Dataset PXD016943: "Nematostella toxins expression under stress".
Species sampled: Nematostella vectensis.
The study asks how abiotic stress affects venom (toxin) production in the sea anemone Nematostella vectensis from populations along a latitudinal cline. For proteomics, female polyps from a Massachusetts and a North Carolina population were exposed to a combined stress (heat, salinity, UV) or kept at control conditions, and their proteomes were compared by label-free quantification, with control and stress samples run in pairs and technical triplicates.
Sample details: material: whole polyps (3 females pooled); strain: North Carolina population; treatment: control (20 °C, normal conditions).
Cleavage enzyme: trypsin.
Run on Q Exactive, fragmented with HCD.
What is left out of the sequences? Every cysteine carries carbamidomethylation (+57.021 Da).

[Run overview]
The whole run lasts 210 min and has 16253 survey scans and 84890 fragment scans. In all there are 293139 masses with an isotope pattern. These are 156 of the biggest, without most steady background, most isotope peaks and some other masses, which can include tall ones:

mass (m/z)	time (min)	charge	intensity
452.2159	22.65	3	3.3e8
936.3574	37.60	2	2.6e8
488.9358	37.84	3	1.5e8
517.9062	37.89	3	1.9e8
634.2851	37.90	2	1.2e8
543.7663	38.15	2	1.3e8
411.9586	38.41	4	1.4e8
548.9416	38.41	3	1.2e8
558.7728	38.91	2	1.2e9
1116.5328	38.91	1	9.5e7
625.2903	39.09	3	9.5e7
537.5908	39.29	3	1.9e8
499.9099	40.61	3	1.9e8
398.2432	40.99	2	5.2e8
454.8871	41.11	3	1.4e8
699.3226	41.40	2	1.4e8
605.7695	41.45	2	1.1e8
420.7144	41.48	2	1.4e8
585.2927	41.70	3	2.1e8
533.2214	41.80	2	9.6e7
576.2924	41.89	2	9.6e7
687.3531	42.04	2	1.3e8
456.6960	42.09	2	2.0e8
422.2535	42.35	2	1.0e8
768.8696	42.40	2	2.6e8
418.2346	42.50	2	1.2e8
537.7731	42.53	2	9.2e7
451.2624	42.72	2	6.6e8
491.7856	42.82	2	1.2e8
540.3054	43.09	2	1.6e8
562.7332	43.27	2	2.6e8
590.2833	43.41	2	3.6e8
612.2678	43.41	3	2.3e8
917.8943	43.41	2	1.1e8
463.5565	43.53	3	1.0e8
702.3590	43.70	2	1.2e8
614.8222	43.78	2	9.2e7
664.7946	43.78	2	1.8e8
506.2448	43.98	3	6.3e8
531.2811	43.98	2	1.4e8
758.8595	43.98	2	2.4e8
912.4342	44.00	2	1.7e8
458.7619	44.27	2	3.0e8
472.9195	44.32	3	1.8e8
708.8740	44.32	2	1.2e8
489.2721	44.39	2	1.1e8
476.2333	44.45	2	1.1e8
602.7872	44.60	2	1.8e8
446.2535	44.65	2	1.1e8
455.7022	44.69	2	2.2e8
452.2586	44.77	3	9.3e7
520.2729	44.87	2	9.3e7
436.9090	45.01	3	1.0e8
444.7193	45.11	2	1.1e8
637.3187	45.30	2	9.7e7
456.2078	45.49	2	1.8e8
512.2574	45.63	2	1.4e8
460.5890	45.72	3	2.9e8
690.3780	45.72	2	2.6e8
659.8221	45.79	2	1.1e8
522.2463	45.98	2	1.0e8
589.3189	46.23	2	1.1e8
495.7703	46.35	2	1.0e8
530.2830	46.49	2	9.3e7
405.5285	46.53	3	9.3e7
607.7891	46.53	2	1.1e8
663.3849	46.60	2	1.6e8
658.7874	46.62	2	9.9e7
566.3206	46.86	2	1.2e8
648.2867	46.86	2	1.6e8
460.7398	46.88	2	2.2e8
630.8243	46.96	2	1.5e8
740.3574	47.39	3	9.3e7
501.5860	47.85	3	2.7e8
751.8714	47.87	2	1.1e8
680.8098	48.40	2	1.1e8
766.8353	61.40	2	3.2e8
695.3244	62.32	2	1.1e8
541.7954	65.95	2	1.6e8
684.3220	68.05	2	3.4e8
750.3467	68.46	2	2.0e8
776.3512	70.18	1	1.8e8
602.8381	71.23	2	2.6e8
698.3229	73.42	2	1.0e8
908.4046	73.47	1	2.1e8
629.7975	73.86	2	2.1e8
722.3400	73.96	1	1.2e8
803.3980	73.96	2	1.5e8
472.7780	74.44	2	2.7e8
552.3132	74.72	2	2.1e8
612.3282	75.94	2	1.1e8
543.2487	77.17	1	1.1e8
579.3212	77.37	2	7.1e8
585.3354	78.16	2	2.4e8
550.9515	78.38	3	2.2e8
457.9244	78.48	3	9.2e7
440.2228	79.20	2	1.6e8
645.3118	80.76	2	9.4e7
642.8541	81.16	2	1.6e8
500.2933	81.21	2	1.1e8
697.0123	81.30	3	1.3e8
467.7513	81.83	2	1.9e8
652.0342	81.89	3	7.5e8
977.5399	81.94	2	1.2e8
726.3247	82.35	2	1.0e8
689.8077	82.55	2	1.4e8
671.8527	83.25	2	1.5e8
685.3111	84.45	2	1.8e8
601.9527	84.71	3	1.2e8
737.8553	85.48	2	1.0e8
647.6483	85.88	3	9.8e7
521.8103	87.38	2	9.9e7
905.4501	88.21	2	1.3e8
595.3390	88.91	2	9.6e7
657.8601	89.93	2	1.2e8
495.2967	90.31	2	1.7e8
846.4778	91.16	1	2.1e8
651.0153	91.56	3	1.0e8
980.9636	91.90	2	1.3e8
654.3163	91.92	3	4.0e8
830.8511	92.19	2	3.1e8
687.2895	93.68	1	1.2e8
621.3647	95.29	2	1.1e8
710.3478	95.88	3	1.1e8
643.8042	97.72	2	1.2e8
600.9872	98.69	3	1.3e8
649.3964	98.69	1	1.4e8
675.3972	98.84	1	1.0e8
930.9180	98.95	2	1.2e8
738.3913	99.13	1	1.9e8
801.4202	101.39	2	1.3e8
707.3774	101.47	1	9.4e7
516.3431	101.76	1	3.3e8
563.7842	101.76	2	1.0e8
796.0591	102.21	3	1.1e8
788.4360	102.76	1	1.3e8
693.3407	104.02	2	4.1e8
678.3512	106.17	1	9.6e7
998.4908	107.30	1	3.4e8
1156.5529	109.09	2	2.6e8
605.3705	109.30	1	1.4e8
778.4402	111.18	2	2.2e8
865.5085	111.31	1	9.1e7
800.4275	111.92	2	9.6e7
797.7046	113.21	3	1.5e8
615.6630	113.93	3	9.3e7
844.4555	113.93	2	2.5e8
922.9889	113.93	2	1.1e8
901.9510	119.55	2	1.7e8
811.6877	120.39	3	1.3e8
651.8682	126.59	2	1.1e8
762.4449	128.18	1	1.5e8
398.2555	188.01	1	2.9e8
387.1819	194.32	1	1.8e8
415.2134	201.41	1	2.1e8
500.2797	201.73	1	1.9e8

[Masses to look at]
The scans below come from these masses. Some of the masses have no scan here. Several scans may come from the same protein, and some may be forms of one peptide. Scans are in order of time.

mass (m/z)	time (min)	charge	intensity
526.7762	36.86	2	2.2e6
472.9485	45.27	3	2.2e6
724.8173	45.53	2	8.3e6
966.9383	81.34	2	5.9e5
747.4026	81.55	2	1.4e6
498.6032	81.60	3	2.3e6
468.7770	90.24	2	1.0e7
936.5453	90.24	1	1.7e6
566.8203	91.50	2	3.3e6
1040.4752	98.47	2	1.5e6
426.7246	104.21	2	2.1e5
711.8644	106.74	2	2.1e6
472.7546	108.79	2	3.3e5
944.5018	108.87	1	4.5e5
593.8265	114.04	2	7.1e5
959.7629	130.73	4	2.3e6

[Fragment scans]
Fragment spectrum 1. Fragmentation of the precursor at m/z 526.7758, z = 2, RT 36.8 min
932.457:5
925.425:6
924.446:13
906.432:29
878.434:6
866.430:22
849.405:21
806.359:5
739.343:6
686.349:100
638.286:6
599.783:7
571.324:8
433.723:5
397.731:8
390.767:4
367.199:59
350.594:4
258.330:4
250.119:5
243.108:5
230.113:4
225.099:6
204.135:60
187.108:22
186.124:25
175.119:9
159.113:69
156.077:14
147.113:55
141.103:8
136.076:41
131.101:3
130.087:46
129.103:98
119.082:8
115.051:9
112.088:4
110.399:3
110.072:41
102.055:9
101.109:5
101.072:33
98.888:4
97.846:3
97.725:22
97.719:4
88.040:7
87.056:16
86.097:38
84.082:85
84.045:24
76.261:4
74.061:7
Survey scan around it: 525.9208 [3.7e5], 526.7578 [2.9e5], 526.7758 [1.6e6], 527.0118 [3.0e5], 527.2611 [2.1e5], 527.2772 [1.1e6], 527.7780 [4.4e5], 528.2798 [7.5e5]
Peptide candidates: {"SVLRDDYGK": "99%"}
Source protein: Gelsolin-like domain-containing protein (NEMVEDRAFT_v1g177729, A7RGU9)
Peak annotations:
  84.082 immonium K-NH3
  86.097 immonium L/I
  88.040 immonium D
  101.109 immonium K
  112.088 immonium R-NH3
  129.103 y1-H2O
  130.087 y1-NH3
  136.076 immonium Y
  147.113 y1
  159.113 a2
  186.124 y2-H2O
  187.108 b2
  204.135 y2
  367.199 y3
  433.723 y7++
  571.324 b5
  686.349 b6
  849.405 b7
  878.434 a8
  906.432 b8

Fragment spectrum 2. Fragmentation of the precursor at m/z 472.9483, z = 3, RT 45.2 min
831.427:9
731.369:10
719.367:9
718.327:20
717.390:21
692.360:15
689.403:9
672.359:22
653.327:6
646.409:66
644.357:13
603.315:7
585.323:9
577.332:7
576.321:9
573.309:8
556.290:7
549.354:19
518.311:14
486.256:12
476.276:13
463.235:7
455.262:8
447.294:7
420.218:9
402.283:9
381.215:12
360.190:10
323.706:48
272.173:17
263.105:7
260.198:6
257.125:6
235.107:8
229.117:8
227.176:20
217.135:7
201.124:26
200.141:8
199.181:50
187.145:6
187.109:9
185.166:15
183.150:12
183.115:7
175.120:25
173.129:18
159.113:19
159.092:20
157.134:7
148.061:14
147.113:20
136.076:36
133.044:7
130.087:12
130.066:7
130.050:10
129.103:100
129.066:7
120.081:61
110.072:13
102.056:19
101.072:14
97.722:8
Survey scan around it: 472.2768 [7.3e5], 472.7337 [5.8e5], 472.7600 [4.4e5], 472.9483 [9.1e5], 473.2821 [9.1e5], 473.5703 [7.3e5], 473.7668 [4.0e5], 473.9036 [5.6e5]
Peptide candidates: {"SVKVEEVPFVRK": "99%"}
Source protein: Gelsolin-like domain-containing protein (NEMVEDRAFT_v1g177729, A7RGU9)
Peak annotations:
  102.056 immonium E
  120.081 immonium F
  129.103 y1-H2O
  130.087 y1-NH3
  147.113 y1
  159.113 a2
  187.109 b2
  323.706 y5++
  402.283 y3
  486.256 internal-KVEE
  549.354 y4
  646.409 y5
  672.359 b6

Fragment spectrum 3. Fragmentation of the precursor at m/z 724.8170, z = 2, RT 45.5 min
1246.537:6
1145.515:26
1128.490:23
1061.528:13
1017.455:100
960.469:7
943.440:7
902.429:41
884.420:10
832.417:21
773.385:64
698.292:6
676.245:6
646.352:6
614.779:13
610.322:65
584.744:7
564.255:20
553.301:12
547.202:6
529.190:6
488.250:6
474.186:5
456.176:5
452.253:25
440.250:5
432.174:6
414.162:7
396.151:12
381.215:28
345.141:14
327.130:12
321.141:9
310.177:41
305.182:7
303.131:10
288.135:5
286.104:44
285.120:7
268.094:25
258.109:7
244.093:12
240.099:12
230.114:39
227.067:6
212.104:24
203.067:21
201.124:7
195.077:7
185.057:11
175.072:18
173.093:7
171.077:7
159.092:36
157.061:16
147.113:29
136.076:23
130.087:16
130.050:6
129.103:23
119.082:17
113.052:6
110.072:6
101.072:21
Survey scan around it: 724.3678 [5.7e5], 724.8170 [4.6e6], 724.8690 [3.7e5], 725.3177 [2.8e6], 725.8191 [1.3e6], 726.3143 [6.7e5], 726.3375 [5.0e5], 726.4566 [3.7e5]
Peptide candidates: {"DSTQDEYGTAAYK": "99%"}
Source protein: Gelsolin-like domain-containing protein (NEMVEDRAFT_v1g177729, A7RGU9)
Peak annotations:
  101.072 immonium Q
  129.103 y1-H2O
  130.087 y1-NH3
  136.076 immonium Y
  147.113 y1
  173.093 internal-TA
  175.072 a2
  185.057 b2-H2O
  203.067 b2
  212.104 internal-TQ-H2O
  230.114 internal-TQ
  244.093 internal-QD
  286.104 b3-H2O
  310.177 y2
  327.130 internal-TQD-H2O
  345.141 internal-TQD
  381.215 y3
  414.162 b4-H2O
  432.174 b4
  452.253 y4
  474.186 internal-TQDE
  529.190 b5-H2O
  547.202 b5
  553.301 y5
  564.255 y10-H2O++
  610.322 y6
  614.779 y11-H2O++
  676.245 b6
  773.385 y7
  884.420 y8-H2O
  902.429 y8
  1017.455 y9
  1128.490 y10-NH3
  1145.515 y10

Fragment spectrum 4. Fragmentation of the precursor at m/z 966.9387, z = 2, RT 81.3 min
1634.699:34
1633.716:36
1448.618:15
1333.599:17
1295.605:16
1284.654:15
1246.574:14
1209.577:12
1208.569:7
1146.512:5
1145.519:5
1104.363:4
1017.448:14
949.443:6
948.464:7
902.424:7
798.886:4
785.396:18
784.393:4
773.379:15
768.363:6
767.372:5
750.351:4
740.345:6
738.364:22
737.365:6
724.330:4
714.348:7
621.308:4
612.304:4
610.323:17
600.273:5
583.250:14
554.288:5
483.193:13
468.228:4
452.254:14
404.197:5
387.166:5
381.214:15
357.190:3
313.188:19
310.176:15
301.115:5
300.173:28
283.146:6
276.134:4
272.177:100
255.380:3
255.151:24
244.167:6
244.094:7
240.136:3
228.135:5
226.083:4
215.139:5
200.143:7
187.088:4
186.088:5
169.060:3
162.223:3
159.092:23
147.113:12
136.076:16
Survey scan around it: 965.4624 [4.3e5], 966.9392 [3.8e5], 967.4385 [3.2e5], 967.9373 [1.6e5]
Relative to scan 3, the neutral mass is about 484.24 Da heavier. Recurring here: that scan's y2, y3, y4, y6, y7, y8, y9 and y10.
Peptide candidates: {"WIGQDSTQDEYGTAAYK": "99%"}
Source protein: Gelsolin-like domain-containing protein (NEMVEDRAFT_v1g177729, A7RGU9)
Peak annotations:
  136.076 immonium Y
  147.113 y1
  159.092 immonium W
  186.088 internal-GQ
  244.094 internal-QD
  272.177 a2
  300.173 b2
  301.115 internal-GQD
  310.176 y2
  357.190 b3
  381.214 y3
  452.254 y4
  468.228 b4-NH3
  583.250 b5-NH3
  600.273 b5
  610.323 y6
  773.379 y7
  902.424 y8
  1017.448 y9
  1145.519 y10
  1246.574 y11
  1333.599 y12
  1448.618 y13
  1633.716 y15

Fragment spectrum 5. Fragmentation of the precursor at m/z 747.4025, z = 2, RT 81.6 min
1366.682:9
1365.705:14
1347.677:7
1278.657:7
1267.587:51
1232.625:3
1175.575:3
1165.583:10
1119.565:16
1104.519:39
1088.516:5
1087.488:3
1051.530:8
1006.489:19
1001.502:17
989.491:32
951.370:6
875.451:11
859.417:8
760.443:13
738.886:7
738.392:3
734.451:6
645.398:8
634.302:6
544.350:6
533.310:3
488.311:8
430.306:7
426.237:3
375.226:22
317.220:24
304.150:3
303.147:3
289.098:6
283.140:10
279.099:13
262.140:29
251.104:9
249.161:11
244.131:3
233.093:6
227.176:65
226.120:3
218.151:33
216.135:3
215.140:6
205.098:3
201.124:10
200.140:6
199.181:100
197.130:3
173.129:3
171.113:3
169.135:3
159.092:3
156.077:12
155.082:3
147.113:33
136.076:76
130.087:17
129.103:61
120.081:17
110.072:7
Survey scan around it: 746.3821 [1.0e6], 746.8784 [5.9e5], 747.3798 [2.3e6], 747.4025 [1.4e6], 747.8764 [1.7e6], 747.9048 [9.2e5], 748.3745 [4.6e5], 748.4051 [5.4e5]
Peptide candidates: {"KSLNSDDVFILDK": "99%"}
Source protein: Gelsolin-like domain-containing protein (NEMVEDRAFT_v1g177729, A7RGU9)
Peak annotations:
  120.081 immonium F
  129.103 y1-H2O
  130.087 y1-NH3
  147.113 y1
  216.135 b2
  244.131 y2-H2O
  262.140 y2
  375.226 y3
  426.237 b4-NH3
  488.311 y4
  734.451 y6
  738.392 p-H2O++
  738.886 p-NH3++
  859.417 b8
  1006.489 b9
  1051.530 y9
  1119.565 b10
  1165.583 y10
  1278.657 y11
  1347.677 b12
  1365.705 y12

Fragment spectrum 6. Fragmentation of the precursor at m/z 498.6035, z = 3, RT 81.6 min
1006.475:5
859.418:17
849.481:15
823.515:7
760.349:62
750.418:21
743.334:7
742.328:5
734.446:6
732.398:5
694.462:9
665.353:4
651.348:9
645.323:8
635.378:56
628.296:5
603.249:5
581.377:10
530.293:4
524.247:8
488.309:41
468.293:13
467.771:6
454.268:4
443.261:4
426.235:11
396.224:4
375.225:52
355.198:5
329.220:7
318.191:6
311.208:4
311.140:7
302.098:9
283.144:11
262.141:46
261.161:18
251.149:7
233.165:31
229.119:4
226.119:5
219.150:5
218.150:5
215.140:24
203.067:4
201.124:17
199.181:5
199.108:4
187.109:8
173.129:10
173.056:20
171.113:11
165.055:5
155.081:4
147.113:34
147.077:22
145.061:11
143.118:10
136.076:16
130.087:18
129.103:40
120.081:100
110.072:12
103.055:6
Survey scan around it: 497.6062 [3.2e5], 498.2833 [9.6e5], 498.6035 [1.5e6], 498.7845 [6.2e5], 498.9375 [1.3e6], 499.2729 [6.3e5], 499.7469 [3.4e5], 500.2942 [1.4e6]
Same neutral mass as scan 5, at another charge and at about the same time. Shared peaks include that scan's b8, y1, y2, y3, y4 and y6.
Peptide candidates: {"KSLNSDDVFILDK": "99%"}
Source protein: Gelsolin-like domain-containing protein (NEMVEDRAFT_v1g177729, A7RGU9)
Peak annotations:
  120.081 immonium F
  129.103 y1-H2O
  130.087 y1-NH3
  147.113 y1
  173.129 internal-SL-CO
  199.108 b2-NH3
  201.124 internal-SL
  203.067 internal-SD
  229.119 internal-LD
  233.165 internal-FI-CO
  261.161 internal-FI
  262.141 y2
  311.208 b3-H2O
  318.191 y5++
  329.220 b3
  375.225 y3
  426.235 b4-NH3
  443.261 b4
  488.309 y4
  530.293 b5
  628.296 b6-NH3
  635.378 y5
  645.323 b6
  734.446 y6
  760.349 b7
  849.481 y7
  859.418 b8

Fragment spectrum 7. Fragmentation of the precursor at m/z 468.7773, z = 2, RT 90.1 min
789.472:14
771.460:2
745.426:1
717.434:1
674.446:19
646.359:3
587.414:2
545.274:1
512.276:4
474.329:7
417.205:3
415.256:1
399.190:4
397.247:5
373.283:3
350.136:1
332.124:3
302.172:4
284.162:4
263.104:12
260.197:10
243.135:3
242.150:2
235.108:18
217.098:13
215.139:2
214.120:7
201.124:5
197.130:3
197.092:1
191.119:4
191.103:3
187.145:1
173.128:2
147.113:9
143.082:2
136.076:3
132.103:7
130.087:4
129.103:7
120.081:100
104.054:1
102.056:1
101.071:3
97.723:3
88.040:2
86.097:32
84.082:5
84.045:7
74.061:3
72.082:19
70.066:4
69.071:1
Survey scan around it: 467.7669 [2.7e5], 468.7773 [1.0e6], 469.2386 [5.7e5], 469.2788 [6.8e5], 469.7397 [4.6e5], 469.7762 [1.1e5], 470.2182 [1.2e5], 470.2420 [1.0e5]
Peptide candidates: {"FDSLTILK": "99%"}
Source protein: Gelsolin-like domain-containing protein (NEMVEDRAFT_v1g177729, A7RGU9)
Peak annotations:
  74.061 immonium T
  84.082 immonium K-NH3
  86.097 immonium L/I
  88.040 immonium D
  120.081 immonium F
  129.103 y1-H2O
  130.087 y1-NH3
  147.113 y1
  173.128 internal-SL-CO
  187.145 internal-LT-CO
  197.130 internal-LT-H2O
  201.124 internal-SL
  215.139 internal-LT
  235.108 a2
  260.197 y2
  263.104 b2
  284.162 internal-SLT-H2O
  302.172 internal-SLT
  332.124 b3-H2O
  350.136 b3
  373.283 y3
  415.256 internal-SLTI
  474.329 y4
  587.414 y5
  674.446 y6
  771.460 y7-H2O
  789.472 y7

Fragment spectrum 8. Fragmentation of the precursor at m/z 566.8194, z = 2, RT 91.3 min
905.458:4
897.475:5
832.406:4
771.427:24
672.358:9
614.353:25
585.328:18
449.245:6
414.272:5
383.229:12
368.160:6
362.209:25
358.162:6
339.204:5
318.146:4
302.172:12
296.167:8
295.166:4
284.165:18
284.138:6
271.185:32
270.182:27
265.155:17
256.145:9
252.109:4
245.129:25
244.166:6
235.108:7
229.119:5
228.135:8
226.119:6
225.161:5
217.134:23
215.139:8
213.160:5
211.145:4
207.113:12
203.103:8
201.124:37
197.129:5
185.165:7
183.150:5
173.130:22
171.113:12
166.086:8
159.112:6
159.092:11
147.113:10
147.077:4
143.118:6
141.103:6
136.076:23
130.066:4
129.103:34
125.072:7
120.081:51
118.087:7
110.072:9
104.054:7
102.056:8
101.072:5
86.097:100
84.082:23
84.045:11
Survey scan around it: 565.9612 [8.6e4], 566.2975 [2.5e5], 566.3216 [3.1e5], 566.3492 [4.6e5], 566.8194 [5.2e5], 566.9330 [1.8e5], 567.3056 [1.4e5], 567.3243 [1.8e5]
Against scan 2, this peptide measures about 284.20 Da lighter. The peaks in common include that scan's b6. Moved by the same mass: scan 2's y3 to 118.087 (y1 here), y4 to 265.155 (y2 here), y5 to 362.209 (y3 here).
Peptide candidates: {"SVKVEEVPFV": "80%"}
Source protein: Gelsolin-like domain-containing protein (NEMVEDRAFT_v1g177729, A7RGU9), if the peptide is right
Peak annotations:
  84.045 immonium E-H2O
  84.082 immonium K-NH3
  102.056 immonium E
  118.087 y1
  120.081 immonium F
  159.112 a2
  265.155 y2
  362.209 y3
  414.272 b4
  672.358 b6
  771.427 b7

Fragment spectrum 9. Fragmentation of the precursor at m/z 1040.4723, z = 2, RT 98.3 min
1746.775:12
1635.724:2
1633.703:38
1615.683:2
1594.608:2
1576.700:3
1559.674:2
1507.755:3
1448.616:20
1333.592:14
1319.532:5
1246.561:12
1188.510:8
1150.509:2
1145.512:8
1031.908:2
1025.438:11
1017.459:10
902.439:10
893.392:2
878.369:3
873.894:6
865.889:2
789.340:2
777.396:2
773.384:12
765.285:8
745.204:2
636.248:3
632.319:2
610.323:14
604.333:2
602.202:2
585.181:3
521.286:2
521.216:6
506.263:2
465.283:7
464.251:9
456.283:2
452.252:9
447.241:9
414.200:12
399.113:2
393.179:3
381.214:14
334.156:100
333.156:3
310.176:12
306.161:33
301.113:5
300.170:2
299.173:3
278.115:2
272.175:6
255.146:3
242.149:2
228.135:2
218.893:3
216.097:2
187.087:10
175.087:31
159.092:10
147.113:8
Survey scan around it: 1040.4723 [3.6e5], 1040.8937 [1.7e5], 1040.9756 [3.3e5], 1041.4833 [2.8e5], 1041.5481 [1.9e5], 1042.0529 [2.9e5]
Relative to scan 4, the neutral mass is about 147.07 Da heavier. Shared peaks include scan 4's y7, y8, y9, y10, y11, y12, y13 and y15. Moved by the same mass: that scan's b2 to 447.241 (b3 here).
Peptide candidates: {"FWIGQDSTQDEYGTAAYK": "99%"}
Source protein: Gelsolin-like domain-containing protein (NEMVEDRAFT_v1g177729, A7RGU9)
Peak annotations:
  147.113 y1
  159.092 immonium W
  272.175 internal-WI-CO
  299.173 internal-IGQ
  300.170 internal-WI
  301.113 internal-GQD
  306.161 a2
  310.176 y2
  334.156 b2
  381.214 y3
  393.179 internal-YGTA
  414.200 internal-IGQD
  447.241 b3
  452.252 y4
  610.323 y6
  632.319 b5
  773.384 y7
  873.894 y16++
  902.439 y8
  1017.459 y9
  1145.512 y10
  1246.561 y11
  1333.592 y12
  1448.616 y13
  1559.674 y14-NH3
  1576.700 y14
  1615.683 y15-H2O
  1633.703 y15
  1746.775 y16

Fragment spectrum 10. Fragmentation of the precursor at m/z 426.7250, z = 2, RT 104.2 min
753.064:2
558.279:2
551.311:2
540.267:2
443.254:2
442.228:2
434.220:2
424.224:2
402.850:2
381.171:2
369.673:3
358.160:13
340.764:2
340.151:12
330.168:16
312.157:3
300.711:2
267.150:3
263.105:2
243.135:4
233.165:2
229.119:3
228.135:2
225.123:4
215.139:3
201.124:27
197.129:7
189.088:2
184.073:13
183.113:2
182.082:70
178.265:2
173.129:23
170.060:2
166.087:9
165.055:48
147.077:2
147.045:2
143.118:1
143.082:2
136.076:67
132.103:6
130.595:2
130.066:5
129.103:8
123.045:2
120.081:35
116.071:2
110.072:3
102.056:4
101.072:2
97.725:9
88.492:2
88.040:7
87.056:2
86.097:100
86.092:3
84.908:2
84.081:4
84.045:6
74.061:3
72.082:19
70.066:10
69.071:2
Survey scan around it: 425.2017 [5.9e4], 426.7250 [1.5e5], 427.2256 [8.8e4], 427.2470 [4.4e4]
Peptide candidates: {"TVELDIY": "95%"}
Source protein: Gelsolin-like domain-containing protein (NEMVEDRAFT_v1g177729, A7RGU9)
Peak annotations:
  72.082 immonium V
  74.061 a1
  84.045 immonium E-H2O
  86.097 immonium L/I
  88.040 immonium D
  102.056 immonium E
  136.076 immonium Y
  173.129 a2
  182.082 y1
  183.113 b2-H2O
  201.124 b2
  215.139 internal-EL-CO
  225.123 internal-EL-H2O
  229.119 internal-VE
  243.135 internal-EL
  312.157 b3-H2O
  330.168 b3
  340.151 internal-ELD-H2O
  358.160 internal-ELD
  443.254 b4
  540.267 b5-H2O
  558.279 b5

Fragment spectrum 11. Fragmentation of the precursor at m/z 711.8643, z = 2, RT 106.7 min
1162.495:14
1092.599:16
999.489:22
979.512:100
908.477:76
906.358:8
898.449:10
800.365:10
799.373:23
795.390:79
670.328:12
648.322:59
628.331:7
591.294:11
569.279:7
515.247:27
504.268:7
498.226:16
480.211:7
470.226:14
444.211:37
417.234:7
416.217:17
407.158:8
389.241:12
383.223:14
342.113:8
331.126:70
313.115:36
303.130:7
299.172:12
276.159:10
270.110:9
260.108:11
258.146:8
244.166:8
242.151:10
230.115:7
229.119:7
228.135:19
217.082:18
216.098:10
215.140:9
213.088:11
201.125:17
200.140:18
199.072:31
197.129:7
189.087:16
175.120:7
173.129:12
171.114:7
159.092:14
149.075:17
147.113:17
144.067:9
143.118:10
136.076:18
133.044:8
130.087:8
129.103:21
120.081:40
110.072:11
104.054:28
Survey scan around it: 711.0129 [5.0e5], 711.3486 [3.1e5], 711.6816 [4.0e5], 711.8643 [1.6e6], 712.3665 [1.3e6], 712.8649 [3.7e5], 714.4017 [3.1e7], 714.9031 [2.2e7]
Peptide candidates: {"DTNLALFGSDIEK": "99%"}
Source protein: Gelsolin-like domain-containing protein (NEMVEDRAFT_v1g177729, A7RGU9)
Peak annotations:
  120.081 immonium F
  129.103 y1-H2O
  130.087 y1-NH3
  147.113 y1
  189.087 a2
  199.072 b2-H2O
  200.140 internal-NL-CO
  201.125 internal-DI-CO
  216.098 internal-TN
  217.082 b2
  228.135 internal-NL
  229.119 internal-DI
  258.146 y2-H2O
  276.159 y2
  299.172 internal-NLA
  303.130 a3
  313.115 b3-H2O
  331.126 b3
  389.241 y3
  407.158 internal-FGSD
  416.217 a4
  444.211 b4
  498.226 b5-NH3
  504.268 y4
  515.247 b5
  628.331 b6
  648.322 y6
  795.390 y7
  908.477 y8
  979.512 y9
  1092.599 y10

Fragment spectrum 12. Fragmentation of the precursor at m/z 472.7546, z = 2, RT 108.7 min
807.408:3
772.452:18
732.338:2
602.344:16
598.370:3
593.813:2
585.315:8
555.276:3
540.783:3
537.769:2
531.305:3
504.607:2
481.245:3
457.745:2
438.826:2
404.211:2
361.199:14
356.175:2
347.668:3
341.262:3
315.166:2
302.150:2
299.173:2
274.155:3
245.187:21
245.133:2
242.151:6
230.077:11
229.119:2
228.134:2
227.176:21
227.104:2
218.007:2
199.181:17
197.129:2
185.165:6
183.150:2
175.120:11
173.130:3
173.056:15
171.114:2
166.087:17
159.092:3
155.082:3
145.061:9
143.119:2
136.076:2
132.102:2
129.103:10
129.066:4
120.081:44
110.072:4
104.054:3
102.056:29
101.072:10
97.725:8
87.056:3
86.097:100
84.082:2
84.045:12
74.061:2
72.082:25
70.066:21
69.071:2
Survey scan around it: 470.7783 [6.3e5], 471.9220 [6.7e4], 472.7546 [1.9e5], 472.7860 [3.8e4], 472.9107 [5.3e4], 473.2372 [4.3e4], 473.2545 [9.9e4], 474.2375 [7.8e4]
Peptide candidates: {"(+43.01)-EGLQIWR": "90%"}
Source protein: Gelsolin-like domain-containing protein (NEMVEDRAFT_v1g177729, A7RGU9)
Peak annotations:
  84.045 immonium E-H2O
  86.097 immonium L/I
  101.072 immonium Q
  102.056 immonium E
  145.061 a1
  159.092 immonium W
  173.056 b1
  175.120 y1
  230.077 b2
  299.173 internal-GLQ
  315.166 a3
  361.199 y2
  585.315 y4-NH3
  602.344 y4
  772.452 y6

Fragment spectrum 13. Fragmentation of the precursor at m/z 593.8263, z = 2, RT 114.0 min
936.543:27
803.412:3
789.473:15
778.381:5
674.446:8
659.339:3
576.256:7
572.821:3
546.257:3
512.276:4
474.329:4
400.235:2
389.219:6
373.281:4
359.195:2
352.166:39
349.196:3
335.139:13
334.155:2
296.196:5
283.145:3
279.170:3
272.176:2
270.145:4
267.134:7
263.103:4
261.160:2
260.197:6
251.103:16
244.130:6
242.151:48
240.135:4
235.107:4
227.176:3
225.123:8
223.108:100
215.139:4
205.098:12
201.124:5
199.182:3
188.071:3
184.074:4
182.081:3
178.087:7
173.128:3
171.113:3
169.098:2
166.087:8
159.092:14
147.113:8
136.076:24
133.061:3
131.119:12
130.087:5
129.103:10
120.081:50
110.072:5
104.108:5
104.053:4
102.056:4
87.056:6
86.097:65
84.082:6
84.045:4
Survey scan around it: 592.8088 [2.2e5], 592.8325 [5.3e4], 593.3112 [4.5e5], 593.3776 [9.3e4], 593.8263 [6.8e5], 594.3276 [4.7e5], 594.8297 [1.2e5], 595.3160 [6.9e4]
Against scan 7, the neutral mass is about 250.10 Da heavier. Recurring here: scan 7's y1, y2, y3, y4, y6 and y7.
Peptide candidates: {"SYFDSLTILK": "99%"}
Source protein: Gelsolin-like domain-containing protein (NEMVEDRAFT_v1g177729, A7RGU9)
Peak annotations:
  84.082 immonium K-NH3
  86.097 immonium L/I
  120.081 immonium F
  129.103 y1-H2O
  130.087 y1-NH3
  136.076 immonium Y
  147.113 y1
  173.128 internal-SL-CO
  199.182 internal-IL-CO
  201.124 internal-SL
  215.139 internal-LT
  223.108 a2
  227.176 internal-IL
  235.107 internal-FD-CO
  251.103 b2
  260.197 y2
  263.103 internal-FD
  373.281 y3
  474.329 y4
  674.446 y6
  789.473 y7
  936.543 y8

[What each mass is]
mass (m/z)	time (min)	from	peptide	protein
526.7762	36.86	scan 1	SVLRDDYGK	Gelsolin-like domain-containing protein (A7RGU9)
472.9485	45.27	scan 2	SVKVEEVPFVRK	Gelsolin-like domain-containing protein (A7RGU9)
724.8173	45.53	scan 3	DSTQDEYGTAAYK	Gelsolin-like domain-containing protein (A7RGU9)
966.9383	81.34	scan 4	WIGQDSTQDEYGTAAYK	Gelsolin-like domain-containing protein (A7RGU9)
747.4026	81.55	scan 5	KSLNSDDVFILDK	Gelsolin-like domain-containing protein (A7RGU9)
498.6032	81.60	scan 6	KSLNSDDVFILDK	Gelsolin-like domain-containing protein (A7RGU9)
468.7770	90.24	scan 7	FDSLTILK	Gelsolin-like domain-containing protein (A7RGU9)
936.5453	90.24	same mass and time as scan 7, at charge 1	FDSLTILK	Gelsolin-like domain-containing protein (A7RGU9)
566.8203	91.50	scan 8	SVKVEEVPFV (uncertain)	Gelsolin-like domain-containing protein (A7RGU9), if the peptide is right
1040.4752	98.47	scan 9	FWIGQDSTQDEYGTAAYK	Gelsolin-like domain-containing protein (A7RGU9)
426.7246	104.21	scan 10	TVELDIY	Gelsolin-like domain-containing protein (A7RGU9)
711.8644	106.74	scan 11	DTNLALFGSDIEK	Gelsolin-like domain-containing protein (A7RGU9)
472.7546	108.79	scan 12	(+43.01)-EGLQIWR	Gelsolin-like domain-containing protein (A7RGU9)
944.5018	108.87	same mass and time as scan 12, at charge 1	(+43.01)-EGLQIWR	Gelsolin-like domain-containing protein (A7RGU9)
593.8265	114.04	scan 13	SYFDSLTILK	Gelsolin-like domain-containing protein (A7RGU9)
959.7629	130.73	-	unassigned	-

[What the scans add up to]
- Scans 1, 2, 3, 4, 5, 6, 7, 9, 10, 11, 12 and 13: 11 peptides of Gelsolin-like domain-containing protein (NEMVEDRAFT_v1g177729, A7RGU9). These scans cover residues 14-26, 46-52, 60-68, 95-119, 140-149 and 178-201 of its 395 residues. Scan 8 may belong here too.